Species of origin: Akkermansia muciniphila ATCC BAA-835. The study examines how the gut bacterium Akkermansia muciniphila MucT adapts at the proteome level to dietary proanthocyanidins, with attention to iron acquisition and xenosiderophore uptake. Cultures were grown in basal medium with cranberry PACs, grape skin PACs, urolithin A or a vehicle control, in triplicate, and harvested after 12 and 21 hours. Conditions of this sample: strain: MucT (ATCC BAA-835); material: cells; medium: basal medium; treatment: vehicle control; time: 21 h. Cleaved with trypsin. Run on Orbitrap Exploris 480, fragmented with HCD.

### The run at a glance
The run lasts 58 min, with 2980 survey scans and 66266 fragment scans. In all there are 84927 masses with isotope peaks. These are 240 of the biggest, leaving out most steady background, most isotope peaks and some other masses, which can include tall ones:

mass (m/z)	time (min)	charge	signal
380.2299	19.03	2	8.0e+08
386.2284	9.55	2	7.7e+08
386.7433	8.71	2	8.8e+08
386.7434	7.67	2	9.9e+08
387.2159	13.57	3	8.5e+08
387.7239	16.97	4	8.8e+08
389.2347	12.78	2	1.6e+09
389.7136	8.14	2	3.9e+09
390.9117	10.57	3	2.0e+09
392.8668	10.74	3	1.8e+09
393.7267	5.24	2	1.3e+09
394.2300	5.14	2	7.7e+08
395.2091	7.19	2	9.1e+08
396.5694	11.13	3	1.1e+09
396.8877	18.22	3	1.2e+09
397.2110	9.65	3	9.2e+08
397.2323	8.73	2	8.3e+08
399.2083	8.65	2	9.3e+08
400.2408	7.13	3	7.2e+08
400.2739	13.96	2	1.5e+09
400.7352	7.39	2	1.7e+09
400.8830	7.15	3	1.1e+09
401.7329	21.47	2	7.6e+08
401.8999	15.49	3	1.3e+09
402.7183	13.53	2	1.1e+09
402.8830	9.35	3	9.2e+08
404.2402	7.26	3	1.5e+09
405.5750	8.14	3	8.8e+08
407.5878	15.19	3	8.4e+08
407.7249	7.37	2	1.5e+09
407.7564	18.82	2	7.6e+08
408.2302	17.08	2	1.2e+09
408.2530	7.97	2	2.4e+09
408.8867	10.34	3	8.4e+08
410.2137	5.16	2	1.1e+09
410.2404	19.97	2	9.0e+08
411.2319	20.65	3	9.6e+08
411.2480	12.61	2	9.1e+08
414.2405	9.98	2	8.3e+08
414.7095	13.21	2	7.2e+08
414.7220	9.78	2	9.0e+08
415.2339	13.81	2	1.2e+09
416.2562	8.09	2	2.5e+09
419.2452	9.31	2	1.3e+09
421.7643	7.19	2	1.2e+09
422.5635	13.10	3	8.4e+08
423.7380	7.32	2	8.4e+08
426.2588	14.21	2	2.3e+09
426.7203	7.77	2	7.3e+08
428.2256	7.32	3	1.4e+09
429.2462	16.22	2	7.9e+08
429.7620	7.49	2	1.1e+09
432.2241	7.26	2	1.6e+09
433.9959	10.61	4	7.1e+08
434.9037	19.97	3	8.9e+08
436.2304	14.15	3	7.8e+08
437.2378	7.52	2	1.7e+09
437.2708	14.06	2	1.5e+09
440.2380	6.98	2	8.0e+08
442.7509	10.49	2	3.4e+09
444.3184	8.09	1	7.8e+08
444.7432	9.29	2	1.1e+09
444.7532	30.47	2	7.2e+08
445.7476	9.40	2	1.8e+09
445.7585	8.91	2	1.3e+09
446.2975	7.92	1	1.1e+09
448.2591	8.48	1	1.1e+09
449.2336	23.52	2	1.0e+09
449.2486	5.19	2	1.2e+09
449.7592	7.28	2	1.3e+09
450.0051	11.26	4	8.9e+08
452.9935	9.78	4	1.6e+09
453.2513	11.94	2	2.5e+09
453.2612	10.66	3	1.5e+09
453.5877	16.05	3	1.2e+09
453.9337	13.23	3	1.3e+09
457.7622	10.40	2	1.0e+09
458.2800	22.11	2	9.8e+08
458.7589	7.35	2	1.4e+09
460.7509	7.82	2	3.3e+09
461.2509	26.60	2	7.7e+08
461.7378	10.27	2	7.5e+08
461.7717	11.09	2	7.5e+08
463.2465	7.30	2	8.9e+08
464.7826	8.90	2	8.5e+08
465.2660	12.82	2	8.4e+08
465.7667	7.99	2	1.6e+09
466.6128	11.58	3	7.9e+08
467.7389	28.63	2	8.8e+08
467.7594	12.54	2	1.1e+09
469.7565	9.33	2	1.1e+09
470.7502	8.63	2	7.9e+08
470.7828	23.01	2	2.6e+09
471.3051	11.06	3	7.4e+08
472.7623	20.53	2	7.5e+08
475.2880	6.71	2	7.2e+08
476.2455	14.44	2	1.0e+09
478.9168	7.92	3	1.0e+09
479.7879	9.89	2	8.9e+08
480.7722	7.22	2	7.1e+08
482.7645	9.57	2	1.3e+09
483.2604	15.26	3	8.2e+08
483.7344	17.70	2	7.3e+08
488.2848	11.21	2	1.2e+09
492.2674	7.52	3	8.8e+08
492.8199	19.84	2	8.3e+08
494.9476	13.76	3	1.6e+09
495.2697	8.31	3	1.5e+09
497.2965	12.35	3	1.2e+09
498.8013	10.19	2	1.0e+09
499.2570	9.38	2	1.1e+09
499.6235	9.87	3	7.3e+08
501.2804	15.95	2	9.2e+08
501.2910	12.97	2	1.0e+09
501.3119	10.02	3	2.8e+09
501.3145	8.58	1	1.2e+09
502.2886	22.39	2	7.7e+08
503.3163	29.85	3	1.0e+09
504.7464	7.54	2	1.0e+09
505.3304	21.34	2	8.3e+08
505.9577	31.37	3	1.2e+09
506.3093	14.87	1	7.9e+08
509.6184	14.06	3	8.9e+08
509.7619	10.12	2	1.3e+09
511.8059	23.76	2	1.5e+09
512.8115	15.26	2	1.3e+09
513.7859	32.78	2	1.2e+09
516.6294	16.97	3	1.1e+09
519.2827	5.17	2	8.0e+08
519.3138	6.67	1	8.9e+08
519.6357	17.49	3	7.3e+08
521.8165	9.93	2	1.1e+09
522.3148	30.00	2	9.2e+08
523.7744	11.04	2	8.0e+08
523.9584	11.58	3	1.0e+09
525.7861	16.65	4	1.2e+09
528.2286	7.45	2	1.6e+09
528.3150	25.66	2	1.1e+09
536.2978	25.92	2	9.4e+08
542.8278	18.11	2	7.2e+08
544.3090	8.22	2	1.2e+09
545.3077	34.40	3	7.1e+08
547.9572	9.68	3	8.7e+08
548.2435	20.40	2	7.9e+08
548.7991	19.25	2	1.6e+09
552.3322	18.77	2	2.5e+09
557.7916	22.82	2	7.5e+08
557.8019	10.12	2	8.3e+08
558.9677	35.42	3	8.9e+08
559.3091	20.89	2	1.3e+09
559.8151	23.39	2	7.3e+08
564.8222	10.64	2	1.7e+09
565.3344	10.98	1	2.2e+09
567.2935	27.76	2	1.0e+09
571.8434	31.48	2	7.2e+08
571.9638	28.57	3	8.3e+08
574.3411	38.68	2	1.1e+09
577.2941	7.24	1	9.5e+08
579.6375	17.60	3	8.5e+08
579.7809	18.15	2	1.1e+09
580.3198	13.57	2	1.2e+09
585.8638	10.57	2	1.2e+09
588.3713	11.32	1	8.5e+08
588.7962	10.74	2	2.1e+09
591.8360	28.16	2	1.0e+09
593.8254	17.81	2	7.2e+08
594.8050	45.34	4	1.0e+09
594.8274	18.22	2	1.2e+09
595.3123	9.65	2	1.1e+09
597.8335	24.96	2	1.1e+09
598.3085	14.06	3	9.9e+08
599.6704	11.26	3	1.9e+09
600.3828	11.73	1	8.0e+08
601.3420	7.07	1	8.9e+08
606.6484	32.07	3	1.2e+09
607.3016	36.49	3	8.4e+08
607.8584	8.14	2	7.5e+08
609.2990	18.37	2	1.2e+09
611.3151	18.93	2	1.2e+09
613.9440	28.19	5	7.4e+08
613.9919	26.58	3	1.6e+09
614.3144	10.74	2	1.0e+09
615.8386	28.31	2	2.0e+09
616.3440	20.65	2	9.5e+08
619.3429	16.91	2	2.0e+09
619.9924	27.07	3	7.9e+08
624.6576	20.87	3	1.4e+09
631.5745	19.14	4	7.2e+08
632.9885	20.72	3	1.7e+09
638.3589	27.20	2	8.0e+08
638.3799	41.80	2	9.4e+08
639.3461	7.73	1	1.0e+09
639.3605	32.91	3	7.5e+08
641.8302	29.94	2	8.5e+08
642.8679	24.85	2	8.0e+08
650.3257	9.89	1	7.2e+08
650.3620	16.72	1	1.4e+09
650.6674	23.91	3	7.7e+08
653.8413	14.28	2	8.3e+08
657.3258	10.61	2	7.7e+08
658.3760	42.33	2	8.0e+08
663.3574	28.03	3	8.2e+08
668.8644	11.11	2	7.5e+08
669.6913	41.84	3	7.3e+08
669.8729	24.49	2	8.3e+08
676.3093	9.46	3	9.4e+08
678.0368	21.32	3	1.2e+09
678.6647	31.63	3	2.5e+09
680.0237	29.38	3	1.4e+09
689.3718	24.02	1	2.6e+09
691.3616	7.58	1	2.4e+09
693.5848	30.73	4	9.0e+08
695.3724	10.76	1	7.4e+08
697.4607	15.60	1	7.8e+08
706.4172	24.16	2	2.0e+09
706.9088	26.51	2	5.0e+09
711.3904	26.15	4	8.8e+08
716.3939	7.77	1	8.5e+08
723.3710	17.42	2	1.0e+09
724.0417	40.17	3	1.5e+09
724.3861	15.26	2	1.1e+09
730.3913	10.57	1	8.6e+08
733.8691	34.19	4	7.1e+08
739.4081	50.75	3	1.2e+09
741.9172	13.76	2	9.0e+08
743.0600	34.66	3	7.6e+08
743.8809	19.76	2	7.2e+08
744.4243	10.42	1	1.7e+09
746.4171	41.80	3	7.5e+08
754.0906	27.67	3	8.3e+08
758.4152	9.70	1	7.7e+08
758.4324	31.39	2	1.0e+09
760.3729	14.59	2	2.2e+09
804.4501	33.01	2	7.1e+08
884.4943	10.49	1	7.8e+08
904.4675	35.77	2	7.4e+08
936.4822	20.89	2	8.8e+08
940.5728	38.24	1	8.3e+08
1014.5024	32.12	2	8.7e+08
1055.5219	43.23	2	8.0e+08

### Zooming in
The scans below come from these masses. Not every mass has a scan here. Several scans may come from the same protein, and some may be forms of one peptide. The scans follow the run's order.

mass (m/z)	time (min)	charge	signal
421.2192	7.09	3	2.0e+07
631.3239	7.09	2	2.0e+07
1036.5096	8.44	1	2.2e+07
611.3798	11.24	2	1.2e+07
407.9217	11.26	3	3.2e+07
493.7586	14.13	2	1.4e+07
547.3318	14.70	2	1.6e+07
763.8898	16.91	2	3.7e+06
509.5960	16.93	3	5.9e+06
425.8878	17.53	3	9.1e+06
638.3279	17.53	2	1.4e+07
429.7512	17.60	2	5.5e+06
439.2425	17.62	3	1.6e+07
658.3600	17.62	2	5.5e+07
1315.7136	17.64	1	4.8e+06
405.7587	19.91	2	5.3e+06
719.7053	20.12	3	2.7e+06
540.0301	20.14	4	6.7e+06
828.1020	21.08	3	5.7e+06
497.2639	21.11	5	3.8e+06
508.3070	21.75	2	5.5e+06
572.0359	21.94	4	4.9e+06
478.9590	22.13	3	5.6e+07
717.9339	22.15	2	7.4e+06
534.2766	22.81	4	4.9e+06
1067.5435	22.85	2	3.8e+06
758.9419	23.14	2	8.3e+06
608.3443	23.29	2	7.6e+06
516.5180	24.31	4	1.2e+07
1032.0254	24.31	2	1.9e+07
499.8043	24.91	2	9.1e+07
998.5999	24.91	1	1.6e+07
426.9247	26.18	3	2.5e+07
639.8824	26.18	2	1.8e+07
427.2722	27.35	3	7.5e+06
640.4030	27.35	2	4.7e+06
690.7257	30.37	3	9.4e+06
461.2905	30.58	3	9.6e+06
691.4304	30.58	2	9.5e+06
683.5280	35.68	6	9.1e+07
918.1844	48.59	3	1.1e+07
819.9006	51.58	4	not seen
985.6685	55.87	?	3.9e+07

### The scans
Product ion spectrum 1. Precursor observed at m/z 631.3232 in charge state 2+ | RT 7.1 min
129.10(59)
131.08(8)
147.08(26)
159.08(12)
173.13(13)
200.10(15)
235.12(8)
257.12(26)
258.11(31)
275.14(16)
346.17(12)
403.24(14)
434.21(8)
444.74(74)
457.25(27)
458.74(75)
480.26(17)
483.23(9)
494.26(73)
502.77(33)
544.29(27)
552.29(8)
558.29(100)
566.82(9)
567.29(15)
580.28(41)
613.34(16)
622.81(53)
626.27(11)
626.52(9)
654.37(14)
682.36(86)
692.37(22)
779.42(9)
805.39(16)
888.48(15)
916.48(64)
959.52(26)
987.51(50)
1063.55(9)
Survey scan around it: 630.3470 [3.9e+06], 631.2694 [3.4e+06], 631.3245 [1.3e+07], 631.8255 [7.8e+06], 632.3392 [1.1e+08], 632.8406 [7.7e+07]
Proposed sequence: SAAARPQPHAQQ
Probability: 99%
Not ruled out: none close
Ions assigned: 147.08 = y1 +Q; 275.14 = y2 +Q; 346.17 = y3 +A; 483.23 = y4 +H; 580.28 = y5 +P; 805.39 = y7 +PQ; 552.29 = y10++ +AAR; 159.08 = b2 +SA; 457.25 = b5 +AAR; 682.36 = b7 +PQ; 779.42 = b8 +P; 916.48 = b9 +H; 458.74 = b9++; 987.51 = b10 +A; 494.26 = b10++; 558.29 = b11++ +Q; 257.12 = y2-H2O; 258.11 = y2-NH3; 131.08 = a2; 654.37 = a7; 888.48 = a9; 959.52 = a10; 622.81 = precursor-NH3++; 200.10 = int AQ; 235.12 = int PH; 434.21 = int QPHA

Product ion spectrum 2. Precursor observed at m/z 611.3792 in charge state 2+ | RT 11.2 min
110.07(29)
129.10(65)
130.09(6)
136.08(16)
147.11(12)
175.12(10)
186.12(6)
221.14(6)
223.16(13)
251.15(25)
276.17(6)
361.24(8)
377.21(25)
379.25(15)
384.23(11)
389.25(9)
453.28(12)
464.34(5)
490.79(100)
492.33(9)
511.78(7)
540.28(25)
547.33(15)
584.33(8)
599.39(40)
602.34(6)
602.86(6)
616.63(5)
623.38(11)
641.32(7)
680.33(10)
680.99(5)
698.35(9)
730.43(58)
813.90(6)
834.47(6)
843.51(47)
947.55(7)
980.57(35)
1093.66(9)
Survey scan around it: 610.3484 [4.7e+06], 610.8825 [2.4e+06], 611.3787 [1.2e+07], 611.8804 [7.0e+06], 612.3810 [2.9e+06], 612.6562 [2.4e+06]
Proposed sequence: KIHIMPIGGKK
Probability: 99%
Not ruled out: none close
Ions assigned: 147.11 = y1 +K; 389.25 = y4 +GGK; 599.39 = y6 +PI; 730.43 = y7 +M; 843.51 = y8 +I; 980.57 = y9 +H; 490.79 = y9++; 1093.66 = y10 +I; 547.33 = y10++; 379.25 = b3 +KIH; 492.33 = b4 +I; 947.55 = b9; 129.10 = y1-H2O; 130.09 = y1-NH3; 361.24 = b3-H2O; 464.34 = a4; 186.12 = int GK; 223.16 = int IH-CO; 251.15 = int IH; 453.28 = int PIGGK; 110.07 = imm. H
Looks chimeric with: APKLRKCQNCGSSTPGHTACPNCGTYTTR, charge 5, m/z 611.29; its peaks: 175.12 = y1; 276.17 = y2; 377.21 = y3; 540.28 = y4; 641.32 = y5; 698.35 = y6

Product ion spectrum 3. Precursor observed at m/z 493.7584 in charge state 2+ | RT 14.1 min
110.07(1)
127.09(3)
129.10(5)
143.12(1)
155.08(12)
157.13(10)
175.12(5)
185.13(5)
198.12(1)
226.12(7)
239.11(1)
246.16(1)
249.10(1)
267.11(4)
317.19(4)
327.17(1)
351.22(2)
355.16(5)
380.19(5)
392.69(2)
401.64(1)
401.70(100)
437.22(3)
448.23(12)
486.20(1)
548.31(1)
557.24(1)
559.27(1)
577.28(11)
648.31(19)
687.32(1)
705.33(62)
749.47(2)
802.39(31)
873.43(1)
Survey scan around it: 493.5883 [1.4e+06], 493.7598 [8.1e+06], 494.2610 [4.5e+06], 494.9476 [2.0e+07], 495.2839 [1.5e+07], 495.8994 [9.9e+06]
Proposed sequence: LAPGAEMAAR
Probability: 99%
Not ruled out: none close
Ions assigned: 175.12 = y1 +R; 246.16 = y2 +A; 317.19 = y3 +A; 448.23 = y4 +M; 577.28 = y5 +E; 648.31 = y6 +A; 705.33 = y7 +G; 802.39 = y8 +P; 401.70 = y8++; 873.43 = y9 +A; 437.22 = y9++; 185.13 = b2 +LA; 559.27 = y5-H2O; 687.32 = y7-H2O; 392.69 = y8-H2O++; 157.13 = a2; 127.09 = int PG-CO; 155.08 = int PG; 226.12 = int APG; 355.16 = int PGAE; 486.20 = int PGAEM; 557.24 = int PGAEMA

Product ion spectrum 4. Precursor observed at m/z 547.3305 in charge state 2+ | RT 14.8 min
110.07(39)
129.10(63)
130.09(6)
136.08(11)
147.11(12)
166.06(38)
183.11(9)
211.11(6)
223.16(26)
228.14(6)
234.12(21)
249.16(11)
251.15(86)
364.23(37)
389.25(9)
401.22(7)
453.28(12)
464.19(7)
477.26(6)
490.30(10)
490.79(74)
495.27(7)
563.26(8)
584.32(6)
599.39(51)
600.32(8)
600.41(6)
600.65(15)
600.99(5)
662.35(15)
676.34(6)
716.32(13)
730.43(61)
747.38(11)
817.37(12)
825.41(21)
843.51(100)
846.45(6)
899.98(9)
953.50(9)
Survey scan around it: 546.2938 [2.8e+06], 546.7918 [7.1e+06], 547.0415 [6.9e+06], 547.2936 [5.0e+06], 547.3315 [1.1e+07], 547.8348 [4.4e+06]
Against scan 2, the neutral mass is about 128.10 Da lighter. Shared peaks include that scan's y1, y4, y6, y7, y8 and y9++. Shifted by that mass: that scan's b3 to 251.15 (b2 here), b4 to 364.23 (b3 here).
Proposed sequence: IHIMPIGGKK
Probability: 99%
Not ruled out: none close
Ions assigned: 147.11 = y1 +K; 389.25 = y4 +GGK; 599.39 = y6 +PI; 730.43 = y7 +M; 843.51 = y8 +I; 490.79 = y9++ +H; 251.15 = b2 +IH; 364.23 = b3 +I; 495.27 = b4 +M; 129.10 = y1-H2O; 130.09 = y1-NH3; 401.22 = b8-H2O++; 223.16 = a2; 453.28 = int PIGGK; 110.07 = imm. H
Looks chimeric with: LNGTPDNHVLAVKYGDKGASK, charge 4, m/z 546.79; its peaks: 228.14 = b2; 490.30 = y5; 662.35 = y7; 825.41 = y8; 953.50 = y9

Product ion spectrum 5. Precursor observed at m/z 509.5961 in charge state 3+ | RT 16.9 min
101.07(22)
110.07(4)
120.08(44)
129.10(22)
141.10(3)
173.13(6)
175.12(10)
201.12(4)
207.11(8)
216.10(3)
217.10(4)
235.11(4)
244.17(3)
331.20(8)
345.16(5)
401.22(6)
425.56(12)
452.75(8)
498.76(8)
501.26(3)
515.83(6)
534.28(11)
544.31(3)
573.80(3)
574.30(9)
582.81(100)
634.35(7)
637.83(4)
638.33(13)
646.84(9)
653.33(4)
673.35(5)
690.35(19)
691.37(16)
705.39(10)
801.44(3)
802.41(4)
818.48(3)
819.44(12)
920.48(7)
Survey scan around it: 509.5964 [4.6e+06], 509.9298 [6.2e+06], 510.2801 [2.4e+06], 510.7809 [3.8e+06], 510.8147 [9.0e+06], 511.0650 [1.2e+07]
Proposed sequence: FSQPASQYSSLRR
Probability: 99%
Not ruled out: none close
Ions assigned: 175.12 = y1 +R; 498.76 = y8++; 534.28 = y9++ +A; 582.81 = y10++ +P; 646.84 = y11++ +Q; 690.35 = y12++ +S; 235.11 = b2 +FS; 573.80 = y10-H2O++; 574.30 = y10-NH3++; 637.83 = y11-H2O++; 638.33 = y11-NH3++; 217.10 = b2-H2O; 345.16 = b3-H2O; 207.11 = a2; 173.13 = int SL-CO; 201.12 = int SL; 216.10 = int SQ; 101.07 = imm. Q; 120.08 = imm. F

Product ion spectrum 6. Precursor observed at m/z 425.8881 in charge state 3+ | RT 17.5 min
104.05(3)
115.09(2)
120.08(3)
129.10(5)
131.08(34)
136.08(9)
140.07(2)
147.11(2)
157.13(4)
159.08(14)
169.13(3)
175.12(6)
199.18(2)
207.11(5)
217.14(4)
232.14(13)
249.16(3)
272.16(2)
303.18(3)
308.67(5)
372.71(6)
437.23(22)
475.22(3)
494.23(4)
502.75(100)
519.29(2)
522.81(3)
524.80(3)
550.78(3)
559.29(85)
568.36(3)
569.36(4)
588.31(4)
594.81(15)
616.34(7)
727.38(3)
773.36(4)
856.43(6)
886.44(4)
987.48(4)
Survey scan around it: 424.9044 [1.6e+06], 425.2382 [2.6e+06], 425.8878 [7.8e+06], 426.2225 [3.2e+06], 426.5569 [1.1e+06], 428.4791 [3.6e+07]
Proposed sequence: SAIMERINEGR
Probability: 99%
Not ruled out: none close
Ions assigned: 175.12 = y1 +R; 232.14 = y2 +G; 475.22 = y4 +NE; 588.31 = y5 +I; 372.71 = y6++ +R; 437.23 = y7++ +E; 502.75 = y8++ +M; 559.29 = y9++ +I; 594.81 = y10++ +A; 159.08 = b2 +SA; 272.16 = b3 +I; 856.43 = y7-NH3; 987.48 = y8-NH3; 494.23 = y8-NH3++; 550.78 = y9-NH3++; 131.08 = a2; 104.05 = imm. M

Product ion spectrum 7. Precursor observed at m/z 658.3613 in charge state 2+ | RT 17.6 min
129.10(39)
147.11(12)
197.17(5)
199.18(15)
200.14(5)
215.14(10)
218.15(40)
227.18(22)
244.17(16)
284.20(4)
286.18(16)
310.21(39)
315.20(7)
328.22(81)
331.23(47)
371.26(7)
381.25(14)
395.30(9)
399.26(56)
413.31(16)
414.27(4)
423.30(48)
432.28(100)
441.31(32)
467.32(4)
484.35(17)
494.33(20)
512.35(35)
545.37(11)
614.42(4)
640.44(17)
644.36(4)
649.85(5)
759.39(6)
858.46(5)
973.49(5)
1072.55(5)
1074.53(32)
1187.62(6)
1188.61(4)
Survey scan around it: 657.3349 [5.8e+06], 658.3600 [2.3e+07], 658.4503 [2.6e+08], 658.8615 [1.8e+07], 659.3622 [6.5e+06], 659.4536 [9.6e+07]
Proposed sequence: KITDVDTLDAPK
Probability: 90%
Not ruled out: none close
Ions assigned: 147.11 = y1 +K; 244.17 = y2 +P; 315.20 = y3 +A; 644.36 = y6 +TLD; 759.39 = y7 +D; 858.46 = y8 +V; 973.49 = y9 +D; 1074.53 = y10 +T; 1187.62 = y11 +I; 1072.55 = b10; 129.10 = y1-H2O; 649.85 = precursor-NH3++

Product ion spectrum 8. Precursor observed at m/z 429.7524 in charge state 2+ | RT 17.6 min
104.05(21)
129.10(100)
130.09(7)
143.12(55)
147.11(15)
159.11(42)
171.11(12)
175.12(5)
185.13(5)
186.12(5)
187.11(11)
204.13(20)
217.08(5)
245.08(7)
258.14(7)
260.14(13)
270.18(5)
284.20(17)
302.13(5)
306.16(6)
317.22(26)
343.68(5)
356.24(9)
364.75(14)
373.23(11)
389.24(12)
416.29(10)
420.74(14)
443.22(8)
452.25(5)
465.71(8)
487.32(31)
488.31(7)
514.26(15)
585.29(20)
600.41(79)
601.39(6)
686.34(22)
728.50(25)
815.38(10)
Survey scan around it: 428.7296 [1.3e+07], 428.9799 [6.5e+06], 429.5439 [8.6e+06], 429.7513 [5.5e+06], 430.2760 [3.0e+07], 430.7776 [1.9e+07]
Proposed sequence: QELVLEK
Probability: 90%
Not ruled out: none close
Ions assigned: 147.11 = y1 +K; 389.24 = y3 +LE; 488.31 = y4 +V; 601.39 = y5 +L; 129.10 = y1-H2O; 130.09 = y1-NH3; 258.14 = y2-H2O; 452.25 = b4-H2O; 420.74 = precursor-H2O++
Looks chimeric with: GLSVDETAAHMR, charge 3, m/z 429.54; its peaks: 171.11 = b2; 175.12 = y1; 306.16 = y2; 443.22 = y3; 514.26 = y4; 585.29 = y5; 686.34 = y6; 815.38 = y7

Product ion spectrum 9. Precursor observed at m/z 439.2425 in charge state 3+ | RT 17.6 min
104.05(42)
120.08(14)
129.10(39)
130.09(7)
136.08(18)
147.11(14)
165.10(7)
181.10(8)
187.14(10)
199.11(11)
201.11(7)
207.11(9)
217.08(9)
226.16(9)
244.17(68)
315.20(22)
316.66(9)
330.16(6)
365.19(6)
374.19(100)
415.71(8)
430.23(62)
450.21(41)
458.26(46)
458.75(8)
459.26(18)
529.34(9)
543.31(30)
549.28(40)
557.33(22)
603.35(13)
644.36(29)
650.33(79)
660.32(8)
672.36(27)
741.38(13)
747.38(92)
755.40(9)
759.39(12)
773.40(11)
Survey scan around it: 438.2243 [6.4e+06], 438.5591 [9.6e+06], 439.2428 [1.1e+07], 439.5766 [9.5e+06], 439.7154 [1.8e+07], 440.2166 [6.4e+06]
Same neutral mass as scan 7, at another charge and at about the same time. Shared peaks include that scan's y1, y2, y3, y6 and y7.
Proposed sequence: KITDVDTLDAPK
Probability: 99%
Not ruled out: none close
Ions assigned: 147.11 = y1 +K; 244.17 = y2 +P; 315.20 = y3 +A; 430.23 = y4 +D; 543.31 = y5 +L; 644.36 = y6 +T; 759.39 = y7 +D; 458.26 = b4; 557.33 = b5 +V; 672.36 = b6 +D; 773.40 = b7 +T; 129.10 = y1-H2O; 130.09 = y1-NH3; 226.16 = y2-H2O; 741.38 = y7-H2O; 755.40 = b7-H2O; 529.34 = a5
Looks chimeric with: MPTVSGMR, charge 2, m/z 439.72; its peaks: 450.21 = y4; 549.28 = y5; 650.33 = y6; 747.38 = y7

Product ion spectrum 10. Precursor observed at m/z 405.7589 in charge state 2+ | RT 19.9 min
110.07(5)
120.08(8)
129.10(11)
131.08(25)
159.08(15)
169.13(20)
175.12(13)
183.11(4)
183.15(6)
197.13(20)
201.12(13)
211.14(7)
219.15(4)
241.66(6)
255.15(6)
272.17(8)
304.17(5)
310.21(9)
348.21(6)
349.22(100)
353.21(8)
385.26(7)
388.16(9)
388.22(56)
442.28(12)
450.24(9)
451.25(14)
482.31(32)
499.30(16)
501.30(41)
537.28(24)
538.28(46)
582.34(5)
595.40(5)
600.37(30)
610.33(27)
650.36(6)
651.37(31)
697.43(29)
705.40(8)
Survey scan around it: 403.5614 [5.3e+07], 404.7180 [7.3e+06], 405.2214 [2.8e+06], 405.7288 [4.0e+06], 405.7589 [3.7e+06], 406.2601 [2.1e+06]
Proposed sequence: IPVLPSGK
Probability: 99%
Not ruled out: none close
Ions assigned: 388.22 = y4; 501.30 = y5 +L; 600.37 = y6 +V; 697.43 = y7 +P; 349.22 = y7++; 211.14 = b2 +IP; 310.21 = b3 +V; 129.10 = y1-H2O; 183.15 = a2

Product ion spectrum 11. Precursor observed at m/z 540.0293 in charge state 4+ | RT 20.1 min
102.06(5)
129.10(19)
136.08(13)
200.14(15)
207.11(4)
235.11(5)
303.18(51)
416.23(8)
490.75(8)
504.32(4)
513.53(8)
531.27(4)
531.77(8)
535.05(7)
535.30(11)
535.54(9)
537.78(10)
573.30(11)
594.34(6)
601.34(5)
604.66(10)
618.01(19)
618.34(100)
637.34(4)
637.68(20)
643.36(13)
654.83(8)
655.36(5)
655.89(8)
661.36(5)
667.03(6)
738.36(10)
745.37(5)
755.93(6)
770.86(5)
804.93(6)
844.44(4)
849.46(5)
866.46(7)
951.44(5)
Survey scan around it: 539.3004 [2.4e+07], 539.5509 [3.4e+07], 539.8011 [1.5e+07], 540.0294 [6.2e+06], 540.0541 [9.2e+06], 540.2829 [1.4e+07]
Proposed sequence: KVIYLCEYATDEKGKPSGR
Probability: 90%
Not ruled out: none close
Ions assigned: 416.23 = y4; 601.34 = y6 +GK; 537.78 = y10++; 573.30 = y11++ +A; 654.83 = y12++ +Y; 770.86 = y14++ +CE; 504.32 = b4; 849.46 = b7 +LCE; 102.06 = imm. E; 136.08 = imm. Y

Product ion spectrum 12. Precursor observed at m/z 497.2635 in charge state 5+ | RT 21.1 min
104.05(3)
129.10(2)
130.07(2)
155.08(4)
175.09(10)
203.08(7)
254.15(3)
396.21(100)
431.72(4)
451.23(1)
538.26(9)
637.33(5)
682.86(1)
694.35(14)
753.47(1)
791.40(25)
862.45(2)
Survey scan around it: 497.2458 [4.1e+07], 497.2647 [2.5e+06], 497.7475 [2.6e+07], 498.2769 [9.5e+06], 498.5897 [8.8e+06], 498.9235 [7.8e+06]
Proposed sequence: LTPTEKDKDGYLGVIPHGSTEPK
Probability: 60%
Not ruled out: none close
Ions assigned: 129.10 = y1-H2O
Looks chimeric with: MAPGVSFER, charge 2, m/z 497.25; its peaks: 203.08 = b2; 451.23 = y3; 538.26 = y4; 637.33 = y5; 694.35 = y6; 791.40 = y7; 862.45 = y8

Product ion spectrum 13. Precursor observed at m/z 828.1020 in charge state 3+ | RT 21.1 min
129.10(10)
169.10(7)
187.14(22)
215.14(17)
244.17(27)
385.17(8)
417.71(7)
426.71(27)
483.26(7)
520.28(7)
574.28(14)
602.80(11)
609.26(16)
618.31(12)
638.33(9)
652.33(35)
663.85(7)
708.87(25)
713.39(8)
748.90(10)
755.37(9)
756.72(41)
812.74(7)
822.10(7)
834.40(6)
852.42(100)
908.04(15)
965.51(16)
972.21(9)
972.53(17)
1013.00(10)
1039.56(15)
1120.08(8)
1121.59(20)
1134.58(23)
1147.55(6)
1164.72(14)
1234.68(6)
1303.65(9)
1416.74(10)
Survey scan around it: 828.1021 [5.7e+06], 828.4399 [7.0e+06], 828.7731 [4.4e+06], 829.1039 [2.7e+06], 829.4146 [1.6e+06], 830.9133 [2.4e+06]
Proposed sequence: LTPTEKDKDGYLGVIPHGSTEPK
Probability: 90%
Not ruled out: none close
Ions assigned: 244.17 = y2 +PK; 618.31 = y6; 755.37 = y7 +H; 852.42 = y8 +P; 426.71 = y8++; 965.51 = y9 +I; 483.26 = y9++; 1121.59 = y11 +GV; 1234.68 = y12 +L; 1134.58 = y21++; 756.72 = y21+++; 215.14 = b2 +LT; 129.10 = y1-H2O; 834.40 = y8-H2O; 417.71 = y8-H2O++; 187.14 = a2; 822.10 = precursor-H2O+++; 609.26 = int PHGSTE

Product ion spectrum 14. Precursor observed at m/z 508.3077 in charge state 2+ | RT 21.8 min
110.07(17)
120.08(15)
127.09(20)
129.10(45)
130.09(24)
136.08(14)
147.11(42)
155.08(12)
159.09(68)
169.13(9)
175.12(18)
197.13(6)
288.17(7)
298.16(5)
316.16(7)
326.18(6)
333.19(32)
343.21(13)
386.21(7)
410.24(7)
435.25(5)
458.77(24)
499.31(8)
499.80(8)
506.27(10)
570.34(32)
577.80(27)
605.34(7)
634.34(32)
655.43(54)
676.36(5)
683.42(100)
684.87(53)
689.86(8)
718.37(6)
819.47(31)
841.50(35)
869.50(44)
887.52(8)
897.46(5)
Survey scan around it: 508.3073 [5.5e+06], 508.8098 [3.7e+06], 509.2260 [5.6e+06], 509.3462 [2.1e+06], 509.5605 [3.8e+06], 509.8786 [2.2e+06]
Proposed sequence: RAVVSGLWK
Probability: 90%
Not ruled out: none close
Ions assigned: 147.11 = y1 +K; 333.19 = y2 +W; 570.34 = b6; 683.42 = b7 +L; 869.50 = b8 +W; 435.25 = b8++; 129.10 = y1-H2O; 130.09 = y1-NH3; 316.16 = y2-NH3; 655.43 = a7; 841.50 = a8; 499.31 = precursor-H2O++; 499.80 = precursor-NH3++; 159.09 = imm. W

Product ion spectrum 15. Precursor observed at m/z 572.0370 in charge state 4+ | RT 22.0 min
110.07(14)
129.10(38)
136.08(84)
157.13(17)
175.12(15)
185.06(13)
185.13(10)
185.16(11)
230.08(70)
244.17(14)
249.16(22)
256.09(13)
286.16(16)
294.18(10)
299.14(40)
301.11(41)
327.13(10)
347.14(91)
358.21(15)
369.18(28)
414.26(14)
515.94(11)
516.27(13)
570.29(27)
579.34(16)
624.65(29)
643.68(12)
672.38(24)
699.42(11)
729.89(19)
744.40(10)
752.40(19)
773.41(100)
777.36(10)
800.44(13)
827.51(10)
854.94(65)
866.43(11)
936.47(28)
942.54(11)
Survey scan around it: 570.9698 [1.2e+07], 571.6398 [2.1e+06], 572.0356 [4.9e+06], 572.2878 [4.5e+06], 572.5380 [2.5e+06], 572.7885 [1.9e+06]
Proposed sequence: DNALYYSDWSKDKKPEAVR
Probability: 99%
Not ruled out: none close
Ions assigned: 175.12 = y1 +R; 286.16 = y5++; 699.42 = y6 +K; 827.51 = y7 +K; 414.26 = y7++; 942.54 = y8 +D; 579.34 = y10++ +SK; 672.38 = y11++ +W; 729.89 = y12++ +D; 773.41 = y13++ +S; 515.94 = y13+++; 854.94 = y14++ +Y; 570.29 = y14+++; 936.47 = y15++ +Y; 624.65 = y15+++; 230.08 = b2 +DN; 301.11 = b3 +A; 157.13 = int AL-CO; 185.13 = int AL; 299.14 = int YY-CO; 327.13 = int YY; 136.08 = imm. Y; 516.27 = y13+++ M+1

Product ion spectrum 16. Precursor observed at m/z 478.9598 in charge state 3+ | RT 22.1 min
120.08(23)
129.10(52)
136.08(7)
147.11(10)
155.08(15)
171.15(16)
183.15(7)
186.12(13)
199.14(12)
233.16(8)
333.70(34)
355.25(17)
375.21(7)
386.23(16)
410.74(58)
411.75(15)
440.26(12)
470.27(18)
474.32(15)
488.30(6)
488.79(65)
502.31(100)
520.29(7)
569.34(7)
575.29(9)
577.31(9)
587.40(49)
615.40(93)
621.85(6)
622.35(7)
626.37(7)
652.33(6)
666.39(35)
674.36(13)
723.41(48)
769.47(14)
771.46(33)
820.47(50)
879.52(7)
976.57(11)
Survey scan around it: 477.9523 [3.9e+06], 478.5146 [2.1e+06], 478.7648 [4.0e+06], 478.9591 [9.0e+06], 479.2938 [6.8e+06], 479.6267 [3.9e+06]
Proposed sequence: RVVFLPGPVSHVK
Probability: 99%
Not ruled out: none close
Ions assigned: 147.11 = y1 +K; 470.27 = y4 +SHV; 569.34 = y5 +V; 666.39 = y6 +P; 333.70 = y6++; 723.41 = y7 +G; 820.47 = y8 +P; 410.74 = y8++; 355.25 = b3 +RVV; 502.31 = b4 +F; 615.40 = b5 +L; 769.47 = b7 +PG; 129.10 = y1-H2O; 120.08 = b2-NH3++; 474.32 = a4; 587.40 = a5; 155.08 = int PG; 171.15 = int VV-CO; 199.14 = int VV; 520.29 = int PVSHV; 575.29 = int PGPVSH

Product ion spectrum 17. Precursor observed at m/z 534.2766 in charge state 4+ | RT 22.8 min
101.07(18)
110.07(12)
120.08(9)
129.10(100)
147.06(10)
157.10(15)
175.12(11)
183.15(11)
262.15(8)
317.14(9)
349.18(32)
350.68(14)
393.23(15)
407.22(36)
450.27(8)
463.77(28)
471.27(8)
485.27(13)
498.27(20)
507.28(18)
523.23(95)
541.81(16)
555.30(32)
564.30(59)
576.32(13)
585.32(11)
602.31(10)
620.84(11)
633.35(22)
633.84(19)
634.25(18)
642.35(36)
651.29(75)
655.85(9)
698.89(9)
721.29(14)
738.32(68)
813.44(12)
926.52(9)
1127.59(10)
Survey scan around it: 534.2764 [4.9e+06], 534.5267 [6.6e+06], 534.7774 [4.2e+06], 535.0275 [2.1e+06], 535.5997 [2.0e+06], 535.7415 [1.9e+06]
Proposed sequence: GVPLTHHNLLSNISQC(pam)SSR
Probability: 90%
Not ruled out: none close
Ions assigned: 175.12 = y1 +R; 262.15 = y2 +S; 349.18 = y3 +S; 523.23 = y4 +C(pam); 651.29 = y5 +Q; 738.32 = y6 +S; 157.10 = b2 +GV; 485.27 = b9++; 541.81 = b10++ +L; 585.32 = b11++ +S; 642.35 = b12++ +N; 698.89 = b13++ +I; 317.14 = y5-H2O++; 721.29 = y6-NH3; 450.27 = b5-H2O; 576.32 = b11-H2O++; 129.10 = a2; 101.07 = imm. Q; 110.07 = imm. H

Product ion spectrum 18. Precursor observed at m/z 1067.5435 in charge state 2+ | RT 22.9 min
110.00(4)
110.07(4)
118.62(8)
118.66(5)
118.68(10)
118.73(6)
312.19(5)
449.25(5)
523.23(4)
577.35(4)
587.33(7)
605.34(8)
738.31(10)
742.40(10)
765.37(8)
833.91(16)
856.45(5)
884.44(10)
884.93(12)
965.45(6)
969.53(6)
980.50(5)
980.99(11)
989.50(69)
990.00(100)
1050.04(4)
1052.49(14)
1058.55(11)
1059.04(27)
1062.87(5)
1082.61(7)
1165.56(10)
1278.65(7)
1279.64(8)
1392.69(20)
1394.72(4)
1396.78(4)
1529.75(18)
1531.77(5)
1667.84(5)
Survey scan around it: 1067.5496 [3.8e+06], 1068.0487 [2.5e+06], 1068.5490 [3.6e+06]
Proposed sequence: GVPLTHHNLLSNISQC(pam)SSR
Probability: 70%
Not ruled out: none close
Ions assigned: 523.23 = y4; 738.31 = y6 +SQ; 965.45 = y8 +NI; 1052.49 = y9 +S; 1165.56 = y10 +L; 1278.65 = y11 +L; 1392.69 = y12 +N; 1529.75 = y13 +H; 765.37 = y13++; 833.91 = y14++ +H; 884.44 = y15++ +T; 989.50 = y17++ +PL; 605.34 = b6; 742.40 = b7 +H; 856.45 = b8 +N; 969.53 = b9 +L; 1082.61 = b10 +L; 1396.78 = b13 +SNI; 980.50 = b18++; 980.99 = y17-NH3++; 587.33 = b6-H2O; 884.93 = b16-NH3++; 577.35 = a6; 1058.55 = precursor-H2O++; 1059.04 = precursor-NH3++; 312.19 = int PLT; 449.25 = int PLTH; 110.07 = imm. H; 990.00 = y17++ M+1; 1279.64 = y11 M+1

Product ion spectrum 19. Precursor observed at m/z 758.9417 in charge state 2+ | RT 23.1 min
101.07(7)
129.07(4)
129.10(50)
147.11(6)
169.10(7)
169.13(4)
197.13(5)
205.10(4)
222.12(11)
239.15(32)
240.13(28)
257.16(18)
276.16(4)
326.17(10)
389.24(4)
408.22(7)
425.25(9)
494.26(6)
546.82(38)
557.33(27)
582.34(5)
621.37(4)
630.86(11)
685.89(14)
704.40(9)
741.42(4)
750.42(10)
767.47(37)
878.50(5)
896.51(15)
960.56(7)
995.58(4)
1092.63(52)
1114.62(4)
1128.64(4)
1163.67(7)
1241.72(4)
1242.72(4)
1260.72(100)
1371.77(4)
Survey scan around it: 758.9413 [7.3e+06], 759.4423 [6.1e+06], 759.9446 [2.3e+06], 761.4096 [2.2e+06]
Proposed sequence: KQPAPVEPLPALEK
Probability: 99%
Not ruled out: none close
Ions assigned: 147.11 = y1 +K; 276.16 = y2 +E; 389.24 = y3 +L; 557.33 = y5 +PA; 767.47 = y7 +PL; 896.51 = y8 +E; 995.58 = y9 +V; 1092.63 = y10 +P; 546.82 = y10++; 1163.67 = y11 +A; 582.34 = y11++; 1260.72 = y12 +P; 630.86 = y12++; 257.16 = b2 +KQ; 425.25 = b4 +PA; 621.37 = b6 +PV; 750.42 = b7 +E; 960.56 = b9 +PL; 1128.64 = b11 +PA; 1241.72 = b12 +L; 685.89 = b13++ +E; 129.10 = y1-H2O; 878.50 = y8-H2O; 1242.72 = y12-H2O; 239.15 = b2-H2O; 240.13 = b2-NH3; 408.22 = b4-NH3; 169.10 = int PA; 169.13 = int PV-CO; 197.13 = int PV; 326.17 = int PVE; 494.26 = int PAPVE

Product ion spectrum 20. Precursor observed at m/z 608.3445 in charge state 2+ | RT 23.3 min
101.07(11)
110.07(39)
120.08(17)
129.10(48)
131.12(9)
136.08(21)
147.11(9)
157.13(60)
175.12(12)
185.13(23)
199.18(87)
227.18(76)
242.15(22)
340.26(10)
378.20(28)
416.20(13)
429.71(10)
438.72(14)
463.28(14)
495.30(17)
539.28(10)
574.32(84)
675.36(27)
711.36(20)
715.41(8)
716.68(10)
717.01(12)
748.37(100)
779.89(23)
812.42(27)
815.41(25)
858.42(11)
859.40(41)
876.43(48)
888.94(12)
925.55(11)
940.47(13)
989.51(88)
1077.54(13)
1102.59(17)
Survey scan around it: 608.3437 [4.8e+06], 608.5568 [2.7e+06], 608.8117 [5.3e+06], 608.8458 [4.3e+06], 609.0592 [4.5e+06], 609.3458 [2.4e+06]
Proposed sequence: ILLQC(pam)PVSSGK
Probability: 90%
Not ruled out: none close
Ions assigned: 147.11 = y1 +K; 378.20 = y4 +SSG; 574.32 = y6 +PV; 748.37 = y7 +C(pam); 876.43 = y8 +Q; 438.72 = y8++; 989.51 = y9 +L; 1102.59 = y10 +L; 227.18 = b2 +IL; 340.26 = b3 +L; 129.10 = y1-H2O; 859.40 = y8-NH3; 429.71 = y8-H2O++; 199.18 = a2; 242.15 = int LQ; 416.20 = int LQC(pam); 101.07 = imm. Q

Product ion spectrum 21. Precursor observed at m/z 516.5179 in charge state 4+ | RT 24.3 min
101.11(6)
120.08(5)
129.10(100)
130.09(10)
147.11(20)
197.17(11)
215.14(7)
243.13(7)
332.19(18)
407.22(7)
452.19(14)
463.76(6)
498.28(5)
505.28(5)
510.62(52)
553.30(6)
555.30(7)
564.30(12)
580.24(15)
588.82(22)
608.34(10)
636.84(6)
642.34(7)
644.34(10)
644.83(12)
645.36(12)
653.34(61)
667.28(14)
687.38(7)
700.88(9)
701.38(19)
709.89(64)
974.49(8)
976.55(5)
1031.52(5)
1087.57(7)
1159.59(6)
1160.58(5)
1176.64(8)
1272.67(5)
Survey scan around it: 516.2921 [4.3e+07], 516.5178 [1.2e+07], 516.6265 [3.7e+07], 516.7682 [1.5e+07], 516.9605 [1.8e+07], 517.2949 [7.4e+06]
Against scan 17, the neutral mass is about 71.03 Da lighter. Shared peaks include scan 17's b12++. Shifted by that mass: that scan's y4 to 452.19, y5 to 580.24, y6 to 667.28.
Proposed sequence: GVPLTHHNLLSNISQCSSR
Probability: 60%
Not ruled out: none close
Ions assigned: 452.19 = y4; 580.24 = y5 +Q; 667.28 = y6 +S; 642.34 = b12++; 129.10 = a2

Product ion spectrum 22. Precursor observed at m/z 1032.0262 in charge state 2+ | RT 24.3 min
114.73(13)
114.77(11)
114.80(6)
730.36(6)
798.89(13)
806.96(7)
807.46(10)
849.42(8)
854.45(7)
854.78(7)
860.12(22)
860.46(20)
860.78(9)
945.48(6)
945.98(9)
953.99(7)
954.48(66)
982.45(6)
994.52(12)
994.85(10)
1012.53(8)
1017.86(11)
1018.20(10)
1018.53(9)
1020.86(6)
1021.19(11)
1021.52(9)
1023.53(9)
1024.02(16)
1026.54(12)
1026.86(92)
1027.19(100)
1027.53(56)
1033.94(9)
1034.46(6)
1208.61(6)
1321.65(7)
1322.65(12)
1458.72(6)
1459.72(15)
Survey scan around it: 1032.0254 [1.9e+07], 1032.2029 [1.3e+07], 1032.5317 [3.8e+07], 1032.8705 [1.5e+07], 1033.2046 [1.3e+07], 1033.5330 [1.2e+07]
Proposed sequence: GVPLTHHNLLSNISQCSSR
Probability: 60%
Not ruled out: none close
Ions assigned: 1321.65 = y12; 1458.72 = y13 +H; 953.99 = y17++; 945.48 = y17-NH3++; 994.52 = y18-H2O++; 849.42 = b16-NH3++; 1023.53 = precursor-NH3++; 945.98 = y17-NH3++ M+1

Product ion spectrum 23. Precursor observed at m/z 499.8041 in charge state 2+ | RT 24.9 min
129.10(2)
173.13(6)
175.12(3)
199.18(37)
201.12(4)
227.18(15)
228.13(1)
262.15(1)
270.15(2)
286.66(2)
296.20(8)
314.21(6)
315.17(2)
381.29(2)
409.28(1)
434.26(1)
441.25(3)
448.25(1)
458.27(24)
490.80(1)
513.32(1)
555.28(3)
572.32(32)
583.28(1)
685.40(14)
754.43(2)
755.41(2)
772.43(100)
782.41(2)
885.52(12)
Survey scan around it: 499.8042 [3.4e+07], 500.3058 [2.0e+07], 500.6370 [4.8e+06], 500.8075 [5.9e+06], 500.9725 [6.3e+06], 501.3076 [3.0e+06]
Proposed sequence: LLSINPVSR
Probability: 99%
Not ruled out: none close
Ions assigned: 175.12 = y1 +R; 262.15 = y2 +S; 458.27 = y4 +PV; 572.32 = y5 +N; 286.66 = y5++; 685.40 = y6 +I; 772.43 = y7 +S; 885.52 = y8 +L; 227.18 = b2 +LL; 314.21 = b3 +S; 441.25 = y4-NH3; 555.28 = y5-NH3; 755.41 = y7-NH3; 434.26 = y8-H2O++; 296.20 = b3-H2O; 409.28 = b4-H2O; 199.18 = a2; 490.80 = precursor-H2O++; 173.13 = int LS-CO; 201.12 = int LS; 228.13 = int IN; 315.17 = int SIN

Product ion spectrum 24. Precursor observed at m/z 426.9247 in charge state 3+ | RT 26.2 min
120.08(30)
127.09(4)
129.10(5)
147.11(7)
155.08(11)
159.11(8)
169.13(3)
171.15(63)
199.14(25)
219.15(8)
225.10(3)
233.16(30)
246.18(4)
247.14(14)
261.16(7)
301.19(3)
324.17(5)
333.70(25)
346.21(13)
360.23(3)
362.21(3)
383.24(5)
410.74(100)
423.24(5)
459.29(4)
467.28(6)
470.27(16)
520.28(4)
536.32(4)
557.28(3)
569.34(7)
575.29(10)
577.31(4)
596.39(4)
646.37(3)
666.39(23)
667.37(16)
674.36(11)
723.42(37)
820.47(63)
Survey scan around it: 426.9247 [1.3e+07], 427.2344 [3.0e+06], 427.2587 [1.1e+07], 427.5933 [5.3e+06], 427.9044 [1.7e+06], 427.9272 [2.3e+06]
Relative to scan 16, the neutral mass is about 156.11 Da lighter. Recurring here: that scan's y1, y4, y5, y6, y6++, y7, y8 and y8++. Shifted by that mass: scan 16's b3 to 199.14 (b2 here), b4 to 346.21 (b3 here), b5 to 459.29 (b4 here).
Proposed sequence: VVFLPGPVSHVK
Probability: 99%
Not ruled out: none close
Ions assigned: 147.11 = y1 +K; 246.18 = y2 +V; 383.24 = y3 +H; 470.27 = y4 +S; 569.34 = y5 +V; 666.39 = y6 +P; 333.70 = y6++; 723.42 = y7 +G; 362.21 = y7++; 820.47 = y8 +P; 410.74 = y8++; 467.28 = y9++ +L; 199.14 = b2 +VV; 346.21 = b3 +F; 459.29 = b4 +L; 129.10 = y1-H2O; 171.15 = a2; 127.09 = int PG-CO; 155.08 = int PG; 219.15 = int VF-CO; 225.10 = int SH; 233.16 = int FL-CO; 247.14 = int VF; 261.16 = int FL; 324.17 = int VSH; 360.23 = int VFL; 423.24 = int VSHV; 520.28 = int PVSHV; 575.29 = int PGPVSH; 120.08 = imm. F

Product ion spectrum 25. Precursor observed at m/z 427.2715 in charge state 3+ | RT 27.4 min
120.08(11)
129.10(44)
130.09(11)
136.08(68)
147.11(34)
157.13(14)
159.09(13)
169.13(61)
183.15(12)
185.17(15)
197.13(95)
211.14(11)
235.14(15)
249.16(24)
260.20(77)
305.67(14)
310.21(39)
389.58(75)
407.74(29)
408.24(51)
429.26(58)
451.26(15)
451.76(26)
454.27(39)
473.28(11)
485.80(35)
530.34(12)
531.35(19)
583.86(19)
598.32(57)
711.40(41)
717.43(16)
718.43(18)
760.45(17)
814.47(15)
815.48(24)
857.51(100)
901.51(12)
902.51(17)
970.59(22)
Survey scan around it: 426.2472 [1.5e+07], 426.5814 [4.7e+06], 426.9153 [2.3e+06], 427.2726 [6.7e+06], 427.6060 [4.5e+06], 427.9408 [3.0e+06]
Relative to scan 10, this peptide measures about 469.29 Da heavier. Recurring here: that scan's b2 and b3. Shifted by that mass, divided by the ion's charge: scan 10's y4 to 857.51 (y8 here), y5 to 970.59 (y9 here), y7++ to 583.86 (y11++ here).
Proposed sequence: IPVLPSGKLDIK
Probability: 99%
Not ruled out: none close
Ions assigned: 147.11 = y1 +K; 260.20 = y2 +I; 760.45 = y7; 857.51 = y8 +P; 429.26 = y8++; 970.59 = y9 +L; 485.80 = y9++; 583.86 = y11++ +PV; 389.58 = y11+++; 211.14 = b2 +IP; 310.21 = b3 +V; 129.10 = y1-H2O; 130.09 = y1-NH3; 183.15 = a2; 598.32 = int PSGKLD

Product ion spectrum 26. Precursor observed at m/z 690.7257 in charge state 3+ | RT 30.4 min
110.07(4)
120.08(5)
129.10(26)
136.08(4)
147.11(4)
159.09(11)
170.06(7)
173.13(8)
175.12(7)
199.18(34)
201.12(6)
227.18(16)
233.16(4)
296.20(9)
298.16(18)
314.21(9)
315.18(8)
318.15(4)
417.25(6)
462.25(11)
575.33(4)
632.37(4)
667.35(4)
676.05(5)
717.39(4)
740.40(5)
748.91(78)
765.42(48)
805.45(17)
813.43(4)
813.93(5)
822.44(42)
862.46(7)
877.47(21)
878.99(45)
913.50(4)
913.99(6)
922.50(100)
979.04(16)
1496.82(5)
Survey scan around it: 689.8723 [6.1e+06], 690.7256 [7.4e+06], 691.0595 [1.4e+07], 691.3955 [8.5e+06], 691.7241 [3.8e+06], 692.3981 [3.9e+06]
Relative to scan 23, this peptide measures about 1071.56 Da heavier. Shared peaks include that scan's b2, b3 and y1. Shifted by that mass, divided by the ion's charge: that scan's y5++ to 822.44 (y14++ here).
Proposed sequence: LLSINPVSREVTELSKER
Probability: 99%
Not ruled out: none close
Ions assigned: 175.12 = y1 +R; 632.37 = y5; 862.46 = y7 +TE; 667.35 = y11++; 765.42 = y13++ +PV; 822.44 = y14++ +N; 878.99 = y15++ +I; 922.50 = y16++ +S; 979.04 = y17++ +L; 227.18 = b2 +LL; 314.21 = b3 +S; 813.43 = y14-H2O++; 813.93 = y14-NH3++; 913.99 = y16-NH3++; 296.20 = b3-H2O; 199.18 = a2; 173.13 = int LS-CO; 201.12 = int LS

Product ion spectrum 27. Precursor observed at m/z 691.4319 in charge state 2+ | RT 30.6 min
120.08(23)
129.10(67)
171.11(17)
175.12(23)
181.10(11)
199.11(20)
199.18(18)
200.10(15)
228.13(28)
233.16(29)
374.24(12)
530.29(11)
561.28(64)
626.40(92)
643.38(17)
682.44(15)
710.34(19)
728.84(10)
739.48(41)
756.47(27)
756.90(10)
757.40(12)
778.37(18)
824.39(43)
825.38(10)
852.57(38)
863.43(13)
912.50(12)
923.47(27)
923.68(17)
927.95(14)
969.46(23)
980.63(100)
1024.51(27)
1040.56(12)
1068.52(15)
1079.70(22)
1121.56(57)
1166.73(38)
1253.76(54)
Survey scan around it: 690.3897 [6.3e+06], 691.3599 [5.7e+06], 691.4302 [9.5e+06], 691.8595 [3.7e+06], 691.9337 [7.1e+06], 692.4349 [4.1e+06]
Proposed sequence: KSSVGALLPGIAIR
Probability: 99%
Not ruled out: none close
Ions assigned: 175.12 = y1 +R; 626.40 = y6; 739.48 = y7 +L; 852.57 = y8 +L; 980.63 = y10 +GA; 1079.70 = y11 +V; 1166.73 = y12 +S; 1253.76 = y13 +S; 530.29 = b6; 643.38 = b7 +L; 756.47 = b8 +L; 199.11 = b2-NH3; 171.11 = int GI; 228.13 = int VGA

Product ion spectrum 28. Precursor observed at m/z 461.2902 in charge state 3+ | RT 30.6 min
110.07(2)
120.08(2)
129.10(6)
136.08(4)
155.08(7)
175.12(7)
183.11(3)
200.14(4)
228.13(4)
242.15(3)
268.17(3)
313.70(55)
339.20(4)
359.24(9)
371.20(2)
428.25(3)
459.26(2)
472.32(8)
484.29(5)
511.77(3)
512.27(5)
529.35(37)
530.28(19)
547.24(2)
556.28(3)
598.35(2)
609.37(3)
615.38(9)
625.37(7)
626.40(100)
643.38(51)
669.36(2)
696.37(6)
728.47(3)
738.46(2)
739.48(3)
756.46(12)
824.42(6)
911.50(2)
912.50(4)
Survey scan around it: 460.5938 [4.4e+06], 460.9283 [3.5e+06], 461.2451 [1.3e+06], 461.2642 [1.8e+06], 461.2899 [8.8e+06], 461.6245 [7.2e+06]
The same neutral mass as scan 27, in a different charge state and at about the same time. Recurring here: that scan's b7, b8, y1, y6 and y7.
Proposed sequence: KSSVGALLPGIAIR
Probability: 99%
Not ruled out: none close
Ions assigned: 175.12 = y1 +R; 359.24 = y3 +AI; 472.32 = y4 +I; 529.35 = y5 +G; 626.40 = y6 +P; 313.70 = y6++; 739.48 = y7 +L; 459.26 = b5; 643.38 = b7 +AL; 756.46 = b8 +L; 609.37 = y6-NH3; 625.37 = b7-H2O; 738.46 = b8-H2O; 615.38 = a7; 728.47 = a8; 155.08 = int PG; 228.13 = int VGA; 242.15 = int GAL; 268.17 = int LPG; 339.20 = int PGIA

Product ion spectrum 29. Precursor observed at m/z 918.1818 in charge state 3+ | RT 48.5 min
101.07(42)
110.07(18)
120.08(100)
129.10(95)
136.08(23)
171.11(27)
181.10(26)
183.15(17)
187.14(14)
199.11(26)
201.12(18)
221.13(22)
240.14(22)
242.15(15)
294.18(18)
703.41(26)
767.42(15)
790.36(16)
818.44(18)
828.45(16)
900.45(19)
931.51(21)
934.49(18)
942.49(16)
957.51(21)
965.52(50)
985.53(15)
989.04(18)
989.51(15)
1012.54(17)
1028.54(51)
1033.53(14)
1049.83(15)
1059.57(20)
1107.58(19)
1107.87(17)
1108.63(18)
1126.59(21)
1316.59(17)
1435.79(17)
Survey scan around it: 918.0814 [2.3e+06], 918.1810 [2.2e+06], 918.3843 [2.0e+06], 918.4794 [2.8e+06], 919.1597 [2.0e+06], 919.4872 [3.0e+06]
Proposed sequence: no reliable match

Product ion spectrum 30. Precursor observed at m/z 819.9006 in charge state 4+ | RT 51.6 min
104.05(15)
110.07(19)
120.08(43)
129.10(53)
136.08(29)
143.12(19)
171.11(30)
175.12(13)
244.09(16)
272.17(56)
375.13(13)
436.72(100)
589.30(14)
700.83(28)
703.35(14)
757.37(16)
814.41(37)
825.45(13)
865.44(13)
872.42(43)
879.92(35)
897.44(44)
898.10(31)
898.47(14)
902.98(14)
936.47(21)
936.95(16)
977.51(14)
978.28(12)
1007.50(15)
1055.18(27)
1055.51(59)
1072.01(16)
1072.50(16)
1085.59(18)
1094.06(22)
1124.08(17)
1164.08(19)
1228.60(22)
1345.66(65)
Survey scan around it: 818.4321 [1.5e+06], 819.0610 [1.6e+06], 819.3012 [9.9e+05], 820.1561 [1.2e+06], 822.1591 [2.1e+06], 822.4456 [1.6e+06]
Proposed sequence: IGGEMVPHEALEAAIMNIWNLDPADEERR
Probability: 99%
Not ruled out: none close
Ions assigned: 175.12 = y1 +R; 589.30 = y4 +EER; 872.42 = y7 +PAD; 436.72 = y7++; 700.83 = y11++; 757.37 = y12++ +I; 814.41 = y13++ +N; 879.92 = y14++ +M; 936.47 = y15++ +I; 1007.50 = y17++ +AA; 1072.01 = y18++ +E; 1164.08 = y20++ +AL; 1228.60 = y21++ +E; 1345.66 = y23++ +PH; 897.44 = y23+++; 1055.18 = y28+++; 171.11 = b2 +IG; 703.35 = b14++; 143.12 = a2; 244.09 = int GGE; 375.13 = int GGEM; 104.05 = imm. M; 110.07 = imm. H; 1055.51 = y28+++ M+1

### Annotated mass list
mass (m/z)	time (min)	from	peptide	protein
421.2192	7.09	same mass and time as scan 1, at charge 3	SAAARPQPHAQQ	Efflux transporter, RND family, MFP subunit (B2UQI7)
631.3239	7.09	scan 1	SAAARPQPHAQQ	Efflux transporter, RND family, MFP subunit (B2UQI7)
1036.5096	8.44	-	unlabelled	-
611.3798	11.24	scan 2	KIHIMPIGGKK	Putative ATP/GTP-binding protein (B2ULC2)
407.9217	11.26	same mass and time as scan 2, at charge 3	KIHIMPIGGKK	Putative ATP/GTP-binding protein (B2ULC2)
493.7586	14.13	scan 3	LAPGAEMAAR	AMP-dependent synthetase and ligase (B2UMI2)
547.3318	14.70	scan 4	IHIMPIGGKK	Putative ATP/GTP-binding protein (B2ULC2)
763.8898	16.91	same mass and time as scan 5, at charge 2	FSQPASQYSSLRR	Efflux transporter, RND family, MFP subunit (B2UQI7)
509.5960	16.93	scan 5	FSQPASQYSSLRR	Efflux transporter, RND family, MFP subunit (B2UQI7)
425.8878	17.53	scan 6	SAIMERINEGR	AMP-dependent synthetase and ligase (B2UMI2)
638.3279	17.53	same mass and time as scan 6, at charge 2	SAIMERINEGR	AMP-dependent synthetase and ligase (B2UMI2)
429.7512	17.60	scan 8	QELVLEK	ErfK/YbiS/YcfS/YnhG family protein (B2UM70)
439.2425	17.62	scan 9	KITDVDTLDAPK	Putative ATP/GTP-binding protein (B2ULC2)
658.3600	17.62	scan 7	KITDVDTLDAPK	Putative ATP/GTP-binding protein (B2ULC2)
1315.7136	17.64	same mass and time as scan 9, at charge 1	KITDVDTLDAPK	Putative ATP/GTP-binding protein (B2ULC2)
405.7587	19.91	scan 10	IPVLPSGK	AMP-dependent synthetase and ligase (B2UMI2)
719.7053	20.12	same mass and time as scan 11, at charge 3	KVIYLCEYATDEKGKPSGR	Putative ATP/GTP-binding protein (B2ULC2)
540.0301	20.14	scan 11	KVIYLCEYATDEKGKPSGR	Putative ATP/GTP-binding protein (B2ULC2)
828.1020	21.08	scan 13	LTPTEKDKDGYLGVIPHGSTEPK	Putative ATP/GTP-binding protein (B2ULC2)
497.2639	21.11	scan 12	LTPTEKDKDGYLGVIPHGSTEPK (uncertain)	Putative ATP/GTP-binding protein (B2ULC2), if the peptide is right
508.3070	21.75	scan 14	RAVVSGLWK	Efflux transporter, RND family, MFP subunit (B2UQI7)
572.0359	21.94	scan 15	DNALYYSDWSKDKKPEAVR	Putative ATP/GTP-binding protein (B2ULC2)
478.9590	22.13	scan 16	RVVFLPGPVSHVK	AMP-dependent synthetase and ligase (B2UMI2)
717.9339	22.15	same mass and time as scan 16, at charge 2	RVVFLPGPVSHVK	AMP-dependent synthetase and ligase (B2UMI2)
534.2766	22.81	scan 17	GVPLTHHNLLSNISQC(pam)SSR	AMP-dependent synthetase and ligase (B2UMI2)
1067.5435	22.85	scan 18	GVPLTHHNLLSNISQC(pam)SSR (uncertain)	AMP-dependent synthetase and ligase (B2UMI2), if the peptide is right
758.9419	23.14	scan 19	KQPAPVEPLPALEK	Putative ATP/GTP-binding protein (B2ULC2)
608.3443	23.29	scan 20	ILLQC(pam)PVSSGK	ErfK/YbiS/YcfS/YnhG family protein (B2UM70)
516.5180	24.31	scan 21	GVPLTHHNLLSNISQCSSR (uncertain)	AMP-dependent synthetase and ligase (B2UMI2), if the peptide is right
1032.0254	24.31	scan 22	GVPLTHHNLLSNISQCSSR (uncertain)	AMP-dependent synthetase and ligase (B2UMI2), if the peptide is right
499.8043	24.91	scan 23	LLSINPVSR	Putative ATP/GTP-binding protein (B2ULC2)
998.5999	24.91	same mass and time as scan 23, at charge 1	LLSINPVSR	Putative ATP/GTP-binding protein (B2ULC2)
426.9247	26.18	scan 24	VVFLPGPVSHVK	AMP-dependent synthetase and ligase (B2UMI2)
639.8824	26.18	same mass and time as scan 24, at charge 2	VVFLPGPVSHVK	AMP-dependent synthetase and ligase (B2UMI2)
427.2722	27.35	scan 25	IPVLPSGKLDIK	AMP-dependent synthetase and ligase (B2UMI2)
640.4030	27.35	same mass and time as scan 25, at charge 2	IPVLPSGKLDIK	AMP-dependent synthetase and ligase (B2UMI2)
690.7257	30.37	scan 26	LLSINPVSREVTELSKER	Putative ATP/GTP-binding protein (B2ULC2)
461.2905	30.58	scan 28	KSSVGALLPGIAIR	AMP-dependent synthetase and ligase (B2UMI2)
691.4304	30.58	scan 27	KSSVGALLPGIAIR	AMP-dependent synthetase and ligase (B2UMI2)
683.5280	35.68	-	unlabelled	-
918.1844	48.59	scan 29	unlabelled	-
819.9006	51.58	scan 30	IGGEMVPHEALEAAIMNIWNLDPADEERR	AMP-dependent synthetase and ligase (B2UMI2)
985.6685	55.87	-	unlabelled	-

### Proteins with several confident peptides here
- Scans 1, 5 and 14: 3 peptides of Efflux transporter, RND family, MFP subunit (Amuc_0889, B2UQI7). These scans cover residues 214-234 and 373-384 of its 384 residues.
- Scans 2, 4, 7, 9, 11, 13, 15, 19, 23 and 26: 9 peptides of Putative ATP/GTP-binding protein (Amuc_0066, B2ULC2). These scans cover residues 22-35, 64-98, 191-227, 237-255 and 294-304 of its 304 residues. Scan 12 may belong here too.
- Scans 3, 6, 10, 16, 17, 24, 25, 27, 28 and 30: 9 peptides of AMP-dependent synthetase and ligase (Amuc_1720, B2UMI2). These scans cover residues 78-101, 155-164, 364-382, 524-537, 608-636 and 693-704 of its 720 residues. Scans 18, 21 and 22 may belong here too.
- Scans 8 and 20: 2 peptides of ErfK/YbiS/YcfS/YnhG family protein (Amuc_1696, B2UM70). These scans cover residues 13-19 and 23-33 of its 156 residues.